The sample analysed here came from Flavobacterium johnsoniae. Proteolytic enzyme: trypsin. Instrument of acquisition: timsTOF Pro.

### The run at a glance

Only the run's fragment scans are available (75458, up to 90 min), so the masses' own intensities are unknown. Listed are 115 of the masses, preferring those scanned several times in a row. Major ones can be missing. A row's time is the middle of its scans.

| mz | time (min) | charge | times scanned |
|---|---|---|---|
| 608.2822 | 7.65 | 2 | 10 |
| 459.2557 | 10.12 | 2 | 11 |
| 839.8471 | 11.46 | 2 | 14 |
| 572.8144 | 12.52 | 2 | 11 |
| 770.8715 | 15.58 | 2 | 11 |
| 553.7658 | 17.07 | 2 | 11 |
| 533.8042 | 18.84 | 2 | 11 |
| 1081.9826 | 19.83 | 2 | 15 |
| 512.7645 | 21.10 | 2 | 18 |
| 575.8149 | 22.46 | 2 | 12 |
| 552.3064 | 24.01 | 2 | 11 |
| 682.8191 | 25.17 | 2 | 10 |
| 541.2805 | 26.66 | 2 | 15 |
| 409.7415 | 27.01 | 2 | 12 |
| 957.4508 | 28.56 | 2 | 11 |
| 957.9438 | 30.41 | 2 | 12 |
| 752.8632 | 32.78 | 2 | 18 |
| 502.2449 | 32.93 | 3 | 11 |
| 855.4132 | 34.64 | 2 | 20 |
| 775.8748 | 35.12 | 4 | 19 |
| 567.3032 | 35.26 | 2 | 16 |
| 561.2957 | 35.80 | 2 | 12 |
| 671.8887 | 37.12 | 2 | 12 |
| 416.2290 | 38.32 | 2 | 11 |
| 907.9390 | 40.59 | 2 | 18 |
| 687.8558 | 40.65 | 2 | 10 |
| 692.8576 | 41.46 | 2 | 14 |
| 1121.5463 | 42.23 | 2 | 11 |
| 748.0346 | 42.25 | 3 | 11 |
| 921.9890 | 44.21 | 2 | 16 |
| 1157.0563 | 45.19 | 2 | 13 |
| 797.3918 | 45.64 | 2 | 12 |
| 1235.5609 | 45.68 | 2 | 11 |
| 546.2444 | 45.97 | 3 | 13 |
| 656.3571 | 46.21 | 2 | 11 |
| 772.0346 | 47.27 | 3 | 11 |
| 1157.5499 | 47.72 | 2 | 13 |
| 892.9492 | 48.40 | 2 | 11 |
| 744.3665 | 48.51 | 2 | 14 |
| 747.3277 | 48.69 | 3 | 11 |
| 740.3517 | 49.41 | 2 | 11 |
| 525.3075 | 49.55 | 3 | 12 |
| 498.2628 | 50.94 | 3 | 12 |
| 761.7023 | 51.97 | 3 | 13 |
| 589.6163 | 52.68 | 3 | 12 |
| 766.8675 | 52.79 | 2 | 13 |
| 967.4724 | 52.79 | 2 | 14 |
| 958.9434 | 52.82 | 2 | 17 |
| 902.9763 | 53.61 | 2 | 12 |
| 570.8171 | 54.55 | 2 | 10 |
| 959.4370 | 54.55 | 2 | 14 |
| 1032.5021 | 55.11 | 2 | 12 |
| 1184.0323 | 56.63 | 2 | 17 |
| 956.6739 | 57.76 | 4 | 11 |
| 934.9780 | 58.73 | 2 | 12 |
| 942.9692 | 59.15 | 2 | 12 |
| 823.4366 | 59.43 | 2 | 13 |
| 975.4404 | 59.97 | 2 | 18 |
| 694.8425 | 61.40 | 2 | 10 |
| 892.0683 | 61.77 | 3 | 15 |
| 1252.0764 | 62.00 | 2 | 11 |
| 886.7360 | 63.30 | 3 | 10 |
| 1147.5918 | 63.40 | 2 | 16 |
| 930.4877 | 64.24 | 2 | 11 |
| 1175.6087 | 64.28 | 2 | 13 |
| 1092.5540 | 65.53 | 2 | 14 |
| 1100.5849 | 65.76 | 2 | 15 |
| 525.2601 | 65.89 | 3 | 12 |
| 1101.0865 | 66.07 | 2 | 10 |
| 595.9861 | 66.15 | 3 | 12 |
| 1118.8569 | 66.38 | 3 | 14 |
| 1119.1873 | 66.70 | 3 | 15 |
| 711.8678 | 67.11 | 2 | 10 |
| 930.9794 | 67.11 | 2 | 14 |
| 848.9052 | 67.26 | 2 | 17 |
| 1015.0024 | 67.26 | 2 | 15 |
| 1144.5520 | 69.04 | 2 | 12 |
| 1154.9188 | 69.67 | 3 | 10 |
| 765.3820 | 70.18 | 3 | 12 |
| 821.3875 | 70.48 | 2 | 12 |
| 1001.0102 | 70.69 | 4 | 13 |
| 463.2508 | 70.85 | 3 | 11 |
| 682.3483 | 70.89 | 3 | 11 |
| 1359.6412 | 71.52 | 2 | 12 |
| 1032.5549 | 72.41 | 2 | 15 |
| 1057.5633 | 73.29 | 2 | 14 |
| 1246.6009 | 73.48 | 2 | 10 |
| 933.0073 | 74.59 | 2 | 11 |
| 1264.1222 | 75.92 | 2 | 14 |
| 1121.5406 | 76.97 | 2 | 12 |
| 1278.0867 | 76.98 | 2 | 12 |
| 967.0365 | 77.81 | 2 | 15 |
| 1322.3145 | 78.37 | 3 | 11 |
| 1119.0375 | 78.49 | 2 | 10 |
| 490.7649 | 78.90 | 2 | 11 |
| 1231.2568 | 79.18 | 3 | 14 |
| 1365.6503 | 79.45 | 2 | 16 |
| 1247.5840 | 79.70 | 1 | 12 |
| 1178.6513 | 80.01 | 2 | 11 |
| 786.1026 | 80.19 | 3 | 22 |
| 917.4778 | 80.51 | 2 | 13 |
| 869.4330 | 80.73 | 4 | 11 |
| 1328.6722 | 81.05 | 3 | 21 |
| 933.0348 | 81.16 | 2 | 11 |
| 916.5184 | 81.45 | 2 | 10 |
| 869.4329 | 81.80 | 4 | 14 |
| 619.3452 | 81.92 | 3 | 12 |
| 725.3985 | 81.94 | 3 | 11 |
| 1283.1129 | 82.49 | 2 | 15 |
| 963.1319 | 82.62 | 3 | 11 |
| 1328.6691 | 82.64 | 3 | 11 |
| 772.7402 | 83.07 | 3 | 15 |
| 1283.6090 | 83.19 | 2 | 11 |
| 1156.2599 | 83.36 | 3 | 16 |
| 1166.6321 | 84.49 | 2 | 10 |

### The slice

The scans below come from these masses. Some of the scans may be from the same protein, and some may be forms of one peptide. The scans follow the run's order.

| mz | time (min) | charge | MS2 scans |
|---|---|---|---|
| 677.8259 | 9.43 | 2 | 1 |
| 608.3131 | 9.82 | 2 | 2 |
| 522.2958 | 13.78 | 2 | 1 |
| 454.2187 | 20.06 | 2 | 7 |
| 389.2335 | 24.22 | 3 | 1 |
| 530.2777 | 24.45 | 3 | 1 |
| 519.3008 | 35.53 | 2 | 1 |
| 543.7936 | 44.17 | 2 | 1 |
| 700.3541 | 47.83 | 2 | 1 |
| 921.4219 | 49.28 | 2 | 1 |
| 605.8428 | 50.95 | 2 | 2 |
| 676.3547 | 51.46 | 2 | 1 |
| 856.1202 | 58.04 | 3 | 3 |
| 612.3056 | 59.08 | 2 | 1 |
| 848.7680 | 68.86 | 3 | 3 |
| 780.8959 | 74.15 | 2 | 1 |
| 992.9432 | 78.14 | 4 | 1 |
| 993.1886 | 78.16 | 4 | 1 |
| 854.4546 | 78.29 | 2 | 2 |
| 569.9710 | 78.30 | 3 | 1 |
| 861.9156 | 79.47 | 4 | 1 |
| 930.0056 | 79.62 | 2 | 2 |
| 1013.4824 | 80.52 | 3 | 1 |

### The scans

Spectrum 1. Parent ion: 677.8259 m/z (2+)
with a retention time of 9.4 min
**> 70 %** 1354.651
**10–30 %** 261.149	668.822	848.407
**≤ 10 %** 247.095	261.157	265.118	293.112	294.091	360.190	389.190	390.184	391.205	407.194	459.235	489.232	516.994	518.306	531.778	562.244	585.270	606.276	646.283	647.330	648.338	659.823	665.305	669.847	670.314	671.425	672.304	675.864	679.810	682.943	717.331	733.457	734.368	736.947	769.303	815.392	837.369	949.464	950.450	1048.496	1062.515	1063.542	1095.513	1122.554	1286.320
Putative peptide: EYLTNSEKENK, confident
Peak identities:
- 261.157: y2
- 265.118: a2
- 293.112: b2
- 489.232: b4-H2O
- 531.778: y9++
- 647.330: y5
- 668.822: parent-H2O++
- 717.331: y6-NH3
- 734.368: y6
- 837.369: b7
- 848.407: y7
- 949.464: y8
- 1354.651: parent

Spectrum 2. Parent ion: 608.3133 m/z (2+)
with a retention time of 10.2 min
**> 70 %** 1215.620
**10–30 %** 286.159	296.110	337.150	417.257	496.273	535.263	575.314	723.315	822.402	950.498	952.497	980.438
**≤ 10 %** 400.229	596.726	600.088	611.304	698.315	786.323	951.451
Putative peptide: HQIFDGTNRK, fairly confident
Peak identities:
- 400.229: y3-NH3
- 417.257: y3
- 535.263: b9++
- 698.315: b6
- 950.498: y8
- 1215.620: parent

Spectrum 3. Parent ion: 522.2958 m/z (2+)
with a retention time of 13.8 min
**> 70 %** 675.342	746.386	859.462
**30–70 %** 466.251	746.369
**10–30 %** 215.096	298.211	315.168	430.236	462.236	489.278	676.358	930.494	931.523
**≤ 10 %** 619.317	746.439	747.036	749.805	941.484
Putative peptide: IALAGEEGKR, confident
Peak identities:
- 298.211: b3
- 315.168: EGK internal
- 430.236: y8++
- 489.278: y4
- 675.342: y6
- 746.386: y7
- 859.462: y8
- 930.494: y9

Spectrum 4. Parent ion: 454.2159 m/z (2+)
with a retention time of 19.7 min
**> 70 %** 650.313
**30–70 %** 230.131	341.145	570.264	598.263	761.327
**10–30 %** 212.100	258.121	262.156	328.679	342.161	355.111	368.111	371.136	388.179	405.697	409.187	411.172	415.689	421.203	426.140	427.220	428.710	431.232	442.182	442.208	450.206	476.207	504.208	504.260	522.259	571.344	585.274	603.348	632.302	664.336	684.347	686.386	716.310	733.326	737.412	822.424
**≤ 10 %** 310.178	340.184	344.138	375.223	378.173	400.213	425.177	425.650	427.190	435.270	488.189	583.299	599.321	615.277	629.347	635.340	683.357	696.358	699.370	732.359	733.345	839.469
Putative peptide: unknown

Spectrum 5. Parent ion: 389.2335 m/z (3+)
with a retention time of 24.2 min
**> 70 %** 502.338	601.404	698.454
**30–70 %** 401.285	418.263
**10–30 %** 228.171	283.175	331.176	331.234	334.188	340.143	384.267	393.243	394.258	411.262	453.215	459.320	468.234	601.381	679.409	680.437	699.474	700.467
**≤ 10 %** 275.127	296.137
Putative peptide: KAMHPVTILR, confident
Peak identities:
- 331.176: b3
- 334.188: HPV internal
- 340.143: AMH internal
- 384.267: y3-NH3
- 401.285: y3
- 411.262: PVTI internal
- 418.263: y7++
- 468.234: b4
- 502.338: y4
- 601.404: y5
- 680.437: y6-H2O
- 698.454: y6

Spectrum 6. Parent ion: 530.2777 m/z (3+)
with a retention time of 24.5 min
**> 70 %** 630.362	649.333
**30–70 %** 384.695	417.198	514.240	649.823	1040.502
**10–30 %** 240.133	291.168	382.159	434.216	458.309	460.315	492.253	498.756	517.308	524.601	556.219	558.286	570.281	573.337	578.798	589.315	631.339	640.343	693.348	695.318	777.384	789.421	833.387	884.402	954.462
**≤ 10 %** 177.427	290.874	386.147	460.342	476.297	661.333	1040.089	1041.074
Putative peptide: YKGSLSGEHGDGILR, fairly confident
Peak identities:
- 458.309: y4
- 524.601: parent-NH3+++
- 573.337: y5
- 630.362: y6
- 649.333: y13++
- 693.348: b7
- 1040.502: y10

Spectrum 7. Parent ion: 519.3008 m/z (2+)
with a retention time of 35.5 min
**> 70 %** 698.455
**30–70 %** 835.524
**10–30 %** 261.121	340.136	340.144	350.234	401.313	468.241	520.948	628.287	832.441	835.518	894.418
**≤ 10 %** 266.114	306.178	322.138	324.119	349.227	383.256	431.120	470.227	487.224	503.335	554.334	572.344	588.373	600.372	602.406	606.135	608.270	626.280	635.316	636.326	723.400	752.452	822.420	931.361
Putative peptide: AMHPVTILR, fairly confident
Peak identities:
- 322.138: b3-H2O
- 340.144: b3
- 698.455: y6
- 835.518: y7

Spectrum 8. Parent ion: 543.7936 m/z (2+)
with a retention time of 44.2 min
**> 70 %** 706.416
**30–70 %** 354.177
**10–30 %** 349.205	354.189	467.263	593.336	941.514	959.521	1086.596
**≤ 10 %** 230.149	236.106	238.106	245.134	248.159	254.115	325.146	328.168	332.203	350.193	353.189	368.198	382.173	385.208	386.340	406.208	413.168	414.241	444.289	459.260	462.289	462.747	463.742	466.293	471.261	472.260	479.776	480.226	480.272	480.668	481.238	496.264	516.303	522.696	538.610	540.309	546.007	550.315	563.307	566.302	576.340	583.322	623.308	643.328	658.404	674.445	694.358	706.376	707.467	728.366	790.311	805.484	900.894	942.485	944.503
Putative peptide: not identified

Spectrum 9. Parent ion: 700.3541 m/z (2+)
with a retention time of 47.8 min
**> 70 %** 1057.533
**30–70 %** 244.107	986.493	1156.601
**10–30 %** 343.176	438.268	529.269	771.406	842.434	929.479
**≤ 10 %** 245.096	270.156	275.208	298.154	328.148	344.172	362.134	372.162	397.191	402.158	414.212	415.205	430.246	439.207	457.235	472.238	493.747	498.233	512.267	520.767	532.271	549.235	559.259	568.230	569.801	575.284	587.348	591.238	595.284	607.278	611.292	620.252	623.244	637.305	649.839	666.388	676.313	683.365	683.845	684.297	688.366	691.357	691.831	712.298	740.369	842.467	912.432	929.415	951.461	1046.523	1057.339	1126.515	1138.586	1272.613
Putative peptide: GWVAGSAADFYKK, confident
Peak identities:
- 244.107: b2
- 275.208: y2
- 343.176: b3
- 414.212: b4
- 438.268: y3
- 493.747: y9++
- 529.269: y10++
- 569.801: y11-H2O++
- 611.292: b7-H2O
- 691.357: parent-H2O++
- 691.831: parent-NH3++
- 771.406: y6
- 842.434: y7
- 912.432: y8-NH3
- 929.479: y8
- 986.493: y9
- 1057.533: y10
- 1138.586: y11-H2O
- 1156.601: y11

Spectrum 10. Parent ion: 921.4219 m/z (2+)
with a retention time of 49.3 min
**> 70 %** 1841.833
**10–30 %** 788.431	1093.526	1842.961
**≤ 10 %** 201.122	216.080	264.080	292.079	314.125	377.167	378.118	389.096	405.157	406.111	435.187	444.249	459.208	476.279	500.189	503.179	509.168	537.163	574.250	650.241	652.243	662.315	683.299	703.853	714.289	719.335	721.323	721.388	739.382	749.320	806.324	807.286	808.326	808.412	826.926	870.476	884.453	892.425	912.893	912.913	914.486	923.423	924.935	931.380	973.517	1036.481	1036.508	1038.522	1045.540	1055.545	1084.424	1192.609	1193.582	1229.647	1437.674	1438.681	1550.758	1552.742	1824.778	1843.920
Putative peptide: C(+57.02)MIGGMVGNNSSGTTSIR, confident
Peak identities:
- 264.080: a2
- 292.079: b2
- 377.167: a3
- 405.157: b3
- 476.279: y4
- 650.241: b6
- 662.315: y13++
- 719.335: y15++
- 721.323: a7
- 721.388: y7
- 749.320: b7
- 806.324: b8
- 808.412: y8
- 912.913: parent-NH3++
- 1036.508: y10
- 1093.526: y11
- 1192.609: y12
- 1437.674: y15
- 1438.681: y15 M+1
- 1550.758: y16
- 1841.833: parent

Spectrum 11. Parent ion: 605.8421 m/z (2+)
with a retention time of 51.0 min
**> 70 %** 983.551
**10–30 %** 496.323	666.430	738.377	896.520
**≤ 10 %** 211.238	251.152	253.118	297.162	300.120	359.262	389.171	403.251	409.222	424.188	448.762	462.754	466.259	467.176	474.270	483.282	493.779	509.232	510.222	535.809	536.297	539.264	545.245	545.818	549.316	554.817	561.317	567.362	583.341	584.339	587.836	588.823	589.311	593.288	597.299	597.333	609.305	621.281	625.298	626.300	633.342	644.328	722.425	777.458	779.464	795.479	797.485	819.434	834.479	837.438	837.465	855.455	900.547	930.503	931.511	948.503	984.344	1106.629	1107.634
Putative peptide: NISTEVAHLVK, confident
Peak identities:
- 251.152: HL internal
- 359.262: y3
- 448.762: y8++
- 483.282: y9-H2O++
- 496.323: y4
- 567.362: y5
- 597.333: parent-NH3++
- 644.328: b6
- 666.430: y6
- 777.458: y7-H2O
- 795.479: y7
- 896.520: y8
- 983.551: y9

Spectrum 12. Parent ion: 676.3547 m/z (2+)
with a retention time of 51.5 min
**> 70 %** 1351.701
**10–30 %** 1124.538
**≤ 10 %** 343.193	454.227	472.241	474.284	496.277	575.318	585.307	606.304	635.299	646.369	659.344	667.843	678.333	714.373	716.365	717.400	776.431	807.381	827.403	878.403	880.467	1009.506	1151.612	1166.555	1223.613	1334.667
Putative peptide: KVDEYATALWR, confident
Peak identities:
- 343.193: b3
- 454.227: b4-H2O
- 472.241: b4
- 474.284: y3
- 635.299: b5
- 646.369: y5
- 667.843: parent-NH3++
- 717.400: y6
- 807.381: b7
- 880.467: y7
- 1009.506: y8
- 1124.538: y9
- 1223.613: y10
- 1351.701: parent

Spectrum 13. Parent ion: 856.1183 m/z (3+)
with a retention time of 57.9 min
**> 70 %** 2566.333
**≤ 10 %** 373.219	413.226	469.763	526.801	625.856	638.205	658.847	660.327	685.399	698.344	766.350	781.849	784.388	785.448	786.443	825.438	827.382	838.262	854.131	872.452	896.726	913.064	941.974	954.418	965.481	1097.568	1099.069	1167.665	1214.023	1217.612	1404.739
Putative peptide: RTGYPHLLPITNSDSQTGGVVPTR, tentative
Peak identities:
- 373.219: y3
- 413.226: b7++
- 469.763: b8++
- 685.399: y7
- 786.443: y8
- 825.438: b7
- 1097.568: b21++
- 2566.333: parent

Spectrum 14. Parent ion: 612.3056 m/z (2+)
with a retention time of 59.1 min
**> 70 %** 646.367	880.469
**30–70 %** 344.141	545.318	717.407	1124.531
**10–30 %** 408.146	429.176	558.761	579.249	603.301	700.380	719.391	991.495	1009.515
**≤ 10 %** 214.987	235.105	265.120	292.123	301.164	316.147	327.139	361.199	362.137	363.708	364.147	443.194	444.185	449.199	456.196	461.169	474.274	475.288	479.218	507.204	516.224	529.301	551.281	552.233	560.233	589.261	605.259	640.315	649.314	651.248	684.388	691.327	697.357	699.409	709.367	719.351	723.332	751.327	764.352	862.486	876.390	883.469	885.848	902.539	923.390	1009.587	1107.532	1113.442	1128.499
Relative to scan 12, this peptide measures about 128.10 Da lighter. Shared peaks include that scan's y3, y5, y6, y7, y8 and y9. Shifted by that mass: that scan's b4 to 344.141 (b3 here), b5 to 507.204 (b4 here).
Putative peptide: VDEYATALWR, confident
Peak identities:
- 316.147: a3
- 344.141: b3
- 361.199: y2
- 474.274: y3
- 507.204: b4
- 545.318: y4
- 560.233: b5-H2O
- 603.301: parent-H2O++
- 646.367: y5
- 700.380: y6-NH3
- 717.407: y6
- 880.469: y7
- 991.495: y8-H2O
- 1009.515: y8
- 1107.532: y9-NH3
- 1124.531: y9

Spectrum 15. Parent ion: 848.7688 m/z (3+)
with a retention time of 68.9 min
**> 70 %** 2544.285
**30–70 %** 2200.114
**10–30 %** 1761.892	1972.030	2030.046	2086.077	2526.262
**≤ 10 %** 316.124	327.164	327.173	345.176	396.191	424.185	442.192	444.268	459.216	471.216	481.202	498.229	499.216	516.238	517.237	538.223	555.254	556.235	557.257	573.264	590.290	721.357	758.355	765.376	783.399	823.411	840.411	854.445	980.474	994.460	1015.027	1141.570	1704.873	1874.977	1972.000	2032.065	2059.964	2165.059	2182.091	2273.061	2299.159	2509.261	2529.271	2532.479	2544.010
Putative peptide: TGSVNGGPIGPGEELYEGVRPGVFR, fairly confident
Peak identities:
- 327.164: b4-H2O
- 345.176: b4
- 442.192: b5-NH3
- 444.268: y8++
- 459.216: b5
- 498.229: b6-H2O
- 499.216: b6-NH3
- 516.238: b6
- 555.254: b7-H2O
- 556.235: b7-NH3
- 573.264: b7
- 783.399: b9
- 840.411: b10
- 1015.027: y19++
- 1141.570: y22-NH3++
- 1704.873: y15
- 1761.892: y16
- 1874.977: y17
- 1972.030: y18
- 2086.077: y20
- 2182.091: y21-H2O
- 2200.114: y21
- 2299.159: y22
- 2544.285: parent

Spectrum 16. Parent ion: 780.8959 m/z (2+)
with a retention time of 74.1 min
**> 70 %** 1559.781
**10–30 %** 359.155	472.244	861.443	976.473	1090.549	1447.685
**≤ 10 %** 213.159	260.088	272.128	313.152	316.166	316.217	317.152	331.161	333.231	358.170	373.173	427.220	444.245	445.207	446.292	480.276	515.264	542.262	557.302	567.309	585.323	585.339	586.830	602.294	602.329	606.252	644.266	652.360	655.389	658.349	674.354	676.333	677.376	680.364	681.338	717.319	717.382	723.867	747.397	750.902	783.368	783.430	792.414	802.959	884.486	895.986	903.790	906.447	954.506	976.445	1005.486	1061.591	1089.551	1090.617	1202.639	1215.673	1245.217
Putative peptide: IVQMIDSLEAGGAEK, tentative
Peak identities:
- 213.159: b2
- 331.161: y7++
- 585.339: b5
- 602.294: y12-NH3++
- 861.443: y9
- 976.445: y10
- 1089.551: y11
- 1447.685: y14
Probably co-isolated: SNGVILDNWDLSVK (2+, m/z 780.41): b4 358.170, y4 446.292, y6 747.397, y8 976.473, y10 1202.639

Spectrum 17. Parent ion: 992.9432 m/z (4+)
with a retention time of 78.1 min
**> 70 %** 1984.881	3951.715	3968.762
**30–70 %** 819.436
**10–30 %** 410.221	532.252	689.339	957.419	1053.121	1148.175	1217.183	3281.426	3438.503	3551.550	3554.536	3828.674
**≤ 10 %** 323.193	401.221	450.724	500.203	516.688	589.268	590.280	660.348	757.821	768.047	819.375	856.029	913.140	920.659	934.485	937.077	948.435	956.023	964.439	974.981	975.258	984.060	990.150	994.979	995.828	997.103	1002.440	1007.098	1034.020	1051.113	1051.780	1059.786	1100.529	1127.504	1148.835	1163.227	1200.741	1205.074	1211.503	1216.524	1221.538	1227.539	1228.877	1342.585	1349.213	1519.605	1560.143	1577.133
Putative peptide: AAFQNGVFESNDDNC(+57.02)LMHHLDFPFNDNPATLDFR, tentative
Peak identities:
- 401.221: y7-H2O++
- 410.221: y7++
- 532.252: b5
- 589.268: b6
- 819.436: y7
- 920.659: y31++++
- 957.419: y32++++
- 964.439: b9
- 1002.440: y25+++
- 1127.504: y28+++
- 1216.524: b32+++
- 1221.538: y20-H2O++
- 1984.881: parent++
- 3281.426: y27
- 3551.550: y30
- 3968.762: parent

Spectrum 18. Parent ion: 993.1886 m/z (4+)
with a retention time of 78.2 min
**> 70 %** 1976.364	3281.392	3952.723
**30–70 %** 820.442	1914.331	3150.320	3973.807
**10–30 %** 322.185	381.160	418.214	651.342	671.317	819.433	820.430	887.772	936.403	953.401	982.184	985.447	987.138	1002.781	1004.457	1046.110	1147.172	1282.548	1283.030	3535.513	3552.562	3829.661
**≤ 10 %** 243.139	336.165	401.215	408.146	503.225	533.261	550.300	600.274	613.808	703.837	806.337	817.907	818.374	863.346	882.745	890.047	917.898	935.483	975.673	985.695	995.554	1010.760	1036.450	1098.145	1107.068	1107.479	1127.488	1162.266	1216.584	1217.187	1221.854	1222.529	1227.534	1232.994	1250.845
Putative peptide: AAFQN(+0.98)GVFESNDDNC(+57.02)LMHHLDFPFNDNPATLDFR, leaning / AAFQNGVFESNDDN(+0.98)C(+57.02)LMHHLDFPFNDNPATLDFR, doubtful / AAFQNGVFESN(+0.98)DDNC(+57.02)LMHHLDFPFNDNPATLDFR, doubtful
Same sequence; the site is what is uncertain.
Peak identities (top candidate):
- 322.185: y2
- 401.215: y7-H2O++
- 418.214: b4
- 533.261: y4-NH3
- 550.300: y4
- 651.342: y5
- 671.317: b7-H2O
- 703.837: y12++
- 806.337: b21+++
- 818.374: b8-H2O
- 819.433: y7
- 1127.488: y28+++
- 1227.534: y31+++
- 1282.548: b22++
- 1914.331: y32++
- 3281.392: y27
- 3535.513: y30-NH3
- 3552.562: y30

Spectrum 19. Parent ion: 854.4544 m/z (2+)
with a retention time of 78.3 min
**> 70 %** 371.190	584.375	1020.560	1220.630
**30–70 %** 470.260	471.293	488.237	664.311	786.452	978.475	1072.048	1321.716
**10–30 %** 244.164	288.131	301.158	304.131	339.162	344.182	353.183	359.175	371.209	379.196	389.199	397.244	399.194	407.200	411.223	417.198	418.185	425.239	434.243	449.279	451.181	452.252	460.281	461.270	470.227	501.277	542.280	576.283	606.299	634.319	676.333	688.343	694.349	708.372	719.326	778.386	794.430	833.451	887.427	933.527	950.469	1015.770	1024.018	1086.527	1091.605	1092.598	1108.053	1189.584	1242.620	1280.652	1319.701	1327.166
Putative peptide: SLSTVEASFAMLNLPK, confident
Peak identities:
- 244.164: y2
- 359.175: MLN internal
- 371.190: b4-H2O
- 389.199: b4
- 417.198: STVE internal
- 470.260: b5-H2O
- 471.293: y4
- 584.375: y5
- 688.343: b7
- 786.452: y7
- 933.527: y8
- 1020.560: y9
- 1091.605: y10
- 1092.598: y10 M+1
- 1220.630: y11
- 1319.701: y12

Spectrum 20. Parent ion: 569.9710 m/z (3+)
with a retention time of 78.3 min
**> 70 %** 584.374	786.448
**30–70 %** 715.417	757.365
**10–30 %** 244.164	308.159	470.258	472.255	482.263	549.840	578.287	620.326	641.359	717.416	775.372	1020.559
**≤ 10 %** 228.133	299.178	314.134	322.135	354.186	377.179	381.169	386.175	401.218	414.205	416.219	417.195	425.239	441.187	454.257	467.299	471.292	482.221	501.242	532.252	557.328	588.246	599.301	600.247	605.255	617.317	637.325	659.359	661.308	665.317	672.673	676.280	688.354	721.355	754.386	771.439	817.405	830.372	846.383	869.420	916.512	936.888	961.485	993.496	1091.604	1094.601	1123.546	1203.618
The same neutral mass as scan 19, in a different charge state and at about the same time. Shared peaks include scan 19's b7, y2, y4, y5, y7, y9 and y10.
Putative peptide: SLSTVEASFAMLNLPK, confident
Peak identities:
- 228.133: LN internal
- 244.164: y2
- 377.179: ASFA internal
- 417.195: STVE internal
- 454.257: y4-NH3
- 470.258: b5-H2O
- 471.292: y4
- 472.255: MLNL internal
- 584.374: y5
- 599.301: b6-H2O
- 617.317: b6
- 688.354: b7
- 715.417: y6
- 754.386: y14++
- 757.365: b8-H2O
- 775.372: b8
- 786.448: y7
- 916.512: y8-NH3
- 993.496: b10
- 1020.559: y9
- 1091.604: y10
- 1203.618: y11-NH3

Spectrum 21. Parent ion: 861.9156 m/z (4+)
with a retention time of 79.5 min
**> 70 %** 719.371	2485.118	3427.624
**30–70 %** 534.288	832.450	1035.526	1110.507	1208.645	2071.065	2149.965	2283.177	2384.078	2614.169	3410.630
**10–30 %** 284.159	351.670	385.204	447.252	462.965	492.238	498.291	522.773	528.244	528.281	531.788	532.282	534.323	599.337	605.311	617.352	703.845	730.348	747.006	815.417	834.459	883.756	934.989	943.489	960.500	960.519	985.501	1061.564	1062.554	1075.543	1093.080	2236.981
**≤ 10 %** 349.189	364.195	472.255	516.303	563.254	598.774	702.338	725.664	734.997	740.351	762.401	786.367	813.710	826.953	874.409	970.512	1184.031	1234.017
Putative peptide: YDKQQDIYNSFFKDLDESFTQLNASGGSVK, fairly confident
Peak identities:
- 351.670: y8-NH3++
- 447.252: y5
- 472.255: y10-NH3++
- 522.773: y11-NH3++
- 534.288: y6
- 702.338: y8-NH3
- 703.845: y14-H2O++
- 719.371: y8
- 815.417: y9-NH3
- 832.450: y9
- 874.409: b7-NH3
- 943.489: y10-NH3
- 960.519: y10
- 1061.564: y11
- 1110.507: b18-NH3++
- 1184.031: b19-NH3++
- 1208.645: y12
- 2149.965: b17
- 2236.981: b18
- 2384.078: b19
- 2485.118: b20

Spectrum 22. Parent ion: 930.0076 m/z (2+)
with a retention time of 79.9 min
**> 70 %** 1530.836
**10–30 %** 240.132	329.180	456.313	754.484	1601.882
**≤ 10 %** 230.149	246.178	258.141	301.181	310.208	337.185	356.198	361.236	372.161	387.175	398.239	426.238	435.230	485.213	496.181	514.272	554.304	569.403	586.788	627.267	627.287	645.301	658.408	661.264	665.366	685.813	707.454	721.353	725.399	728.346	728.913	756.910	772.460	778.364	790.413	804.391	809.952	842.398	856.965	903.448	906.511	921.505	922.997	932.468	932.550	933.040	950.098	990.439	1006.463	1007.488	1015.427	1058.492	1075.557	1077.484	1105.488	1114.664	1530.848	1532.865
Putative peptide: GSIAPSMTNFVANLPLVK, confident
Peak identities:
- 230.149: a3
- 240.132: b3-H2O
- 246.178: y2
- 258.141: b3
- 329.180: b4
- 398.239: a5
- 426.238: b5
- 456.313: y4
- 569.403: y5
- 665.366: y12-NH3++
- 754.484: y7
- 756.910: y14-H2O++
- 921.505: parent-NH3++
- 1006.463: b10
- 1114.664: y10
- 1530.836: y14
- 1601.882: y15

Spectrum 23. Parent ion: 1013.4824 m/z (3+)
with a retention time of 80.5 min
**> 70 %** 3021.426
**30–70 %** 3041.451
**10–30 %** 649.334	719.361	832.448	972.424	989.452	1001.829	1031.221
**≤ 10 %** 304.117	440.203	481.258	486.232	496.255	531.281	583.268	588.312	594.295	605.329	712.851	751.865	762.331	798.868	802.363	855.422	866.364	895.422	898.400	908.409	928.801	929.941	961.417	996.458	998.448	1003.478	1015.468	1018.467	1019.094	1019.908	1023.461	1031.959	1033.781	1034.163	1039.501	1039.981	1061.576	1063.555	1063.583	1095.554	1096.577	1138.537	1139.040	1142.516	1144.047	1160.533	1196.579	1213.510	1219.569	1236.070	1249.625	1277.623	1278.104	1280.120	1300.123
Relative to scan 21, this peptide measures about 406.21 Da lighter. Shared peaks include scan 21's y8, y9 and y11.
Putative peptide: QQDIYNSFFKDLDESFTQLNASGGSVK, fairly confident
Peak identities:
- 531.281: y11++
- 605.329: y7
- 712.851: y14++
- 719.361: y8
- 762.331: b6
- 798.868: b13-H2O++
- 832.448: y9
- 989.452: b16++
- 996.458: b8
- 1039.981: b17++
- 1061.576: y11
- 1095.554: y20++
- 1139.040: y21++
- 1160.533: b19++
- 1277.623: y23++

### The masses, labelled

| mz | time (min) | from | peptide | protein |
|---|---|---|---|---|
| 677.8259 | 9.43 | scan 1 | EYLTNSEKENK | D-lactate dehydrogenase (Cytochrome) (A5FAF2) |
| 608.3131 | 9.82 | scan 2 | HQIFDGTNRK | D-lactate dehydrogenase (Cytochrome) (A5FAF2) |
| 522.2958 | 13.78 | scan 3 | IALAGEEGKR | Candidate alpha-glycosyltransferase Glycosyltransferase family 4 (A5FN98) |
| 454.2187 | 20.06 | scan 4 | not assigned | - |
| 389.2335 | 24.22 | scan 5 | KAMHPVTILR | D-lactate dehydrogenase (Cytochrome) (A5FAF2) |
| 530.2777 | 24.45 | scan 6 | YKGSLSGEHGDGILR | D-lactate dehydrogenase (Cytochrome) (A5FAF2) |
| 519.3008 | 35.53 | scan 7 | AMHPVTILR | D-lactate dehydrogenase (Cytochrome) (A5FAF2) |
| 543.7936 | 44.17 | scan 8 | not assigned | - |
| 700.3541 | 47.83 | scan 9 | GWVAGSAADFYKK | Starch-binding associating with outer membrane (A0A1M5IBU1) |
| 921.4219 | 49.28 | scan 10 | C(+57.02)MIGGMVGNNSSGTTSIR | D-lactate dehydrogenase (Cytochrome) (A5FAF2) |
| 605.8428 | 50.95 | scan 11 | NISTEVAHLVK | D-lactate dehydrogenase (Cytochrome) (A5FAF2) |
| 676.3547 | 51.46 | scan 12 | KVDEYATALWR | Starch-binding associating with outer membrane (A0A1M5IBU1) |
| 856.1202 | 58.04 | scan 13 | RTGYPHLLPITNSDSQTGGVVPTR (uncertain) | Starch-binding associating with outer membrane (A0A1M5IBU1), if the peptide is right |
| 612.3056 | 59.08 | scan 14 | VDEYATALWR | Starch-binding associating with outer membrane (A0A1M5IBU1) |
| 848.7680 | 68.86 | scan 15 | TGSVNGGPIGPGEELYEGVRPGVFR | Starch-binding associating with outer membrane (A0A1M5IBU1) |
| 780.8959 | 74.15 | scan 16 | IVQMIDSLEAGGAEK (only a guess) | Candidate alpha-glycosyltransferase Glycosyltransferase family 4 (A5FN98), if the peptide is right |
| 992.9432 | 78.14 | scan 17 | AAFQNGVFESNDDNC(+57.02)LMHHLDFPFNDNPATLDFR (uncertain) | Starch-binding associating with outer membrane (A0A1M5IBU1), if the peptide is right |
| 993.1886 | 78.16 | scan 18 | AAFQN(+0.98)GVFESNDDNC(+57.02)LMHHLDFPFNDNPATLDFR (site uncertain) | Starch-binding associating with outer membrane (A0A1M5IBU1) |
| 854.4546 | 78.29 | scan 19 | SLSTVEASFAMLNLPK | D-lactate dehydrogenase (Cytochrome) (A5FAF2) |
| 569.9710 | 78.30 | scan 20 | SLSTVEASFAMLNLPK | D-lactate dehydrogenase (Cytochrome) (A5FAF2) |
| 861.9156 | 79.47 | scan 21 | YDKQQDIYNSFFKDLDESFTQLNASGGSVK | Starch-binding associating with outer membrane (A0A1M5IBU1) |
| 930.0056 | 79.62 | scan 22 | GSIAPSMTNFVANLPLVK | D-lactate dehydrogenase (Cytochrome) (A5FAF2) |
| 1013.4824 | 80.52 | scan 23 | QQDIYNSFFKDLDESFTQLNASGGSVK | Starch-binding associating with outer membrane (A0A1M5IBU1) |

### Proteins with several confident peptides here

- Scans 1, 2, 5, 6, 7, 10, 11, 19, 20 and 22: 9 peptides of D-lactate dehydrogenase (Cytochrome) (Fjoh_4811, A5FAF2). These scans cover residues 136-153, 465-475, 477-491, 604-614, 677-694, 876-891 and 949-967 of its 971 residues.
- Scans 9, 12, 14, 15, 18, 21 and 23: 7 peptides of Starch-binding associating with outer membrane (SAMN05444388_10230, A0A1M5IBU1). These scans cover residues 85-95, 161-190, 231-264, 305-329 and 372-384 of its 505 residues. Scans 13 and 17 may belong here too.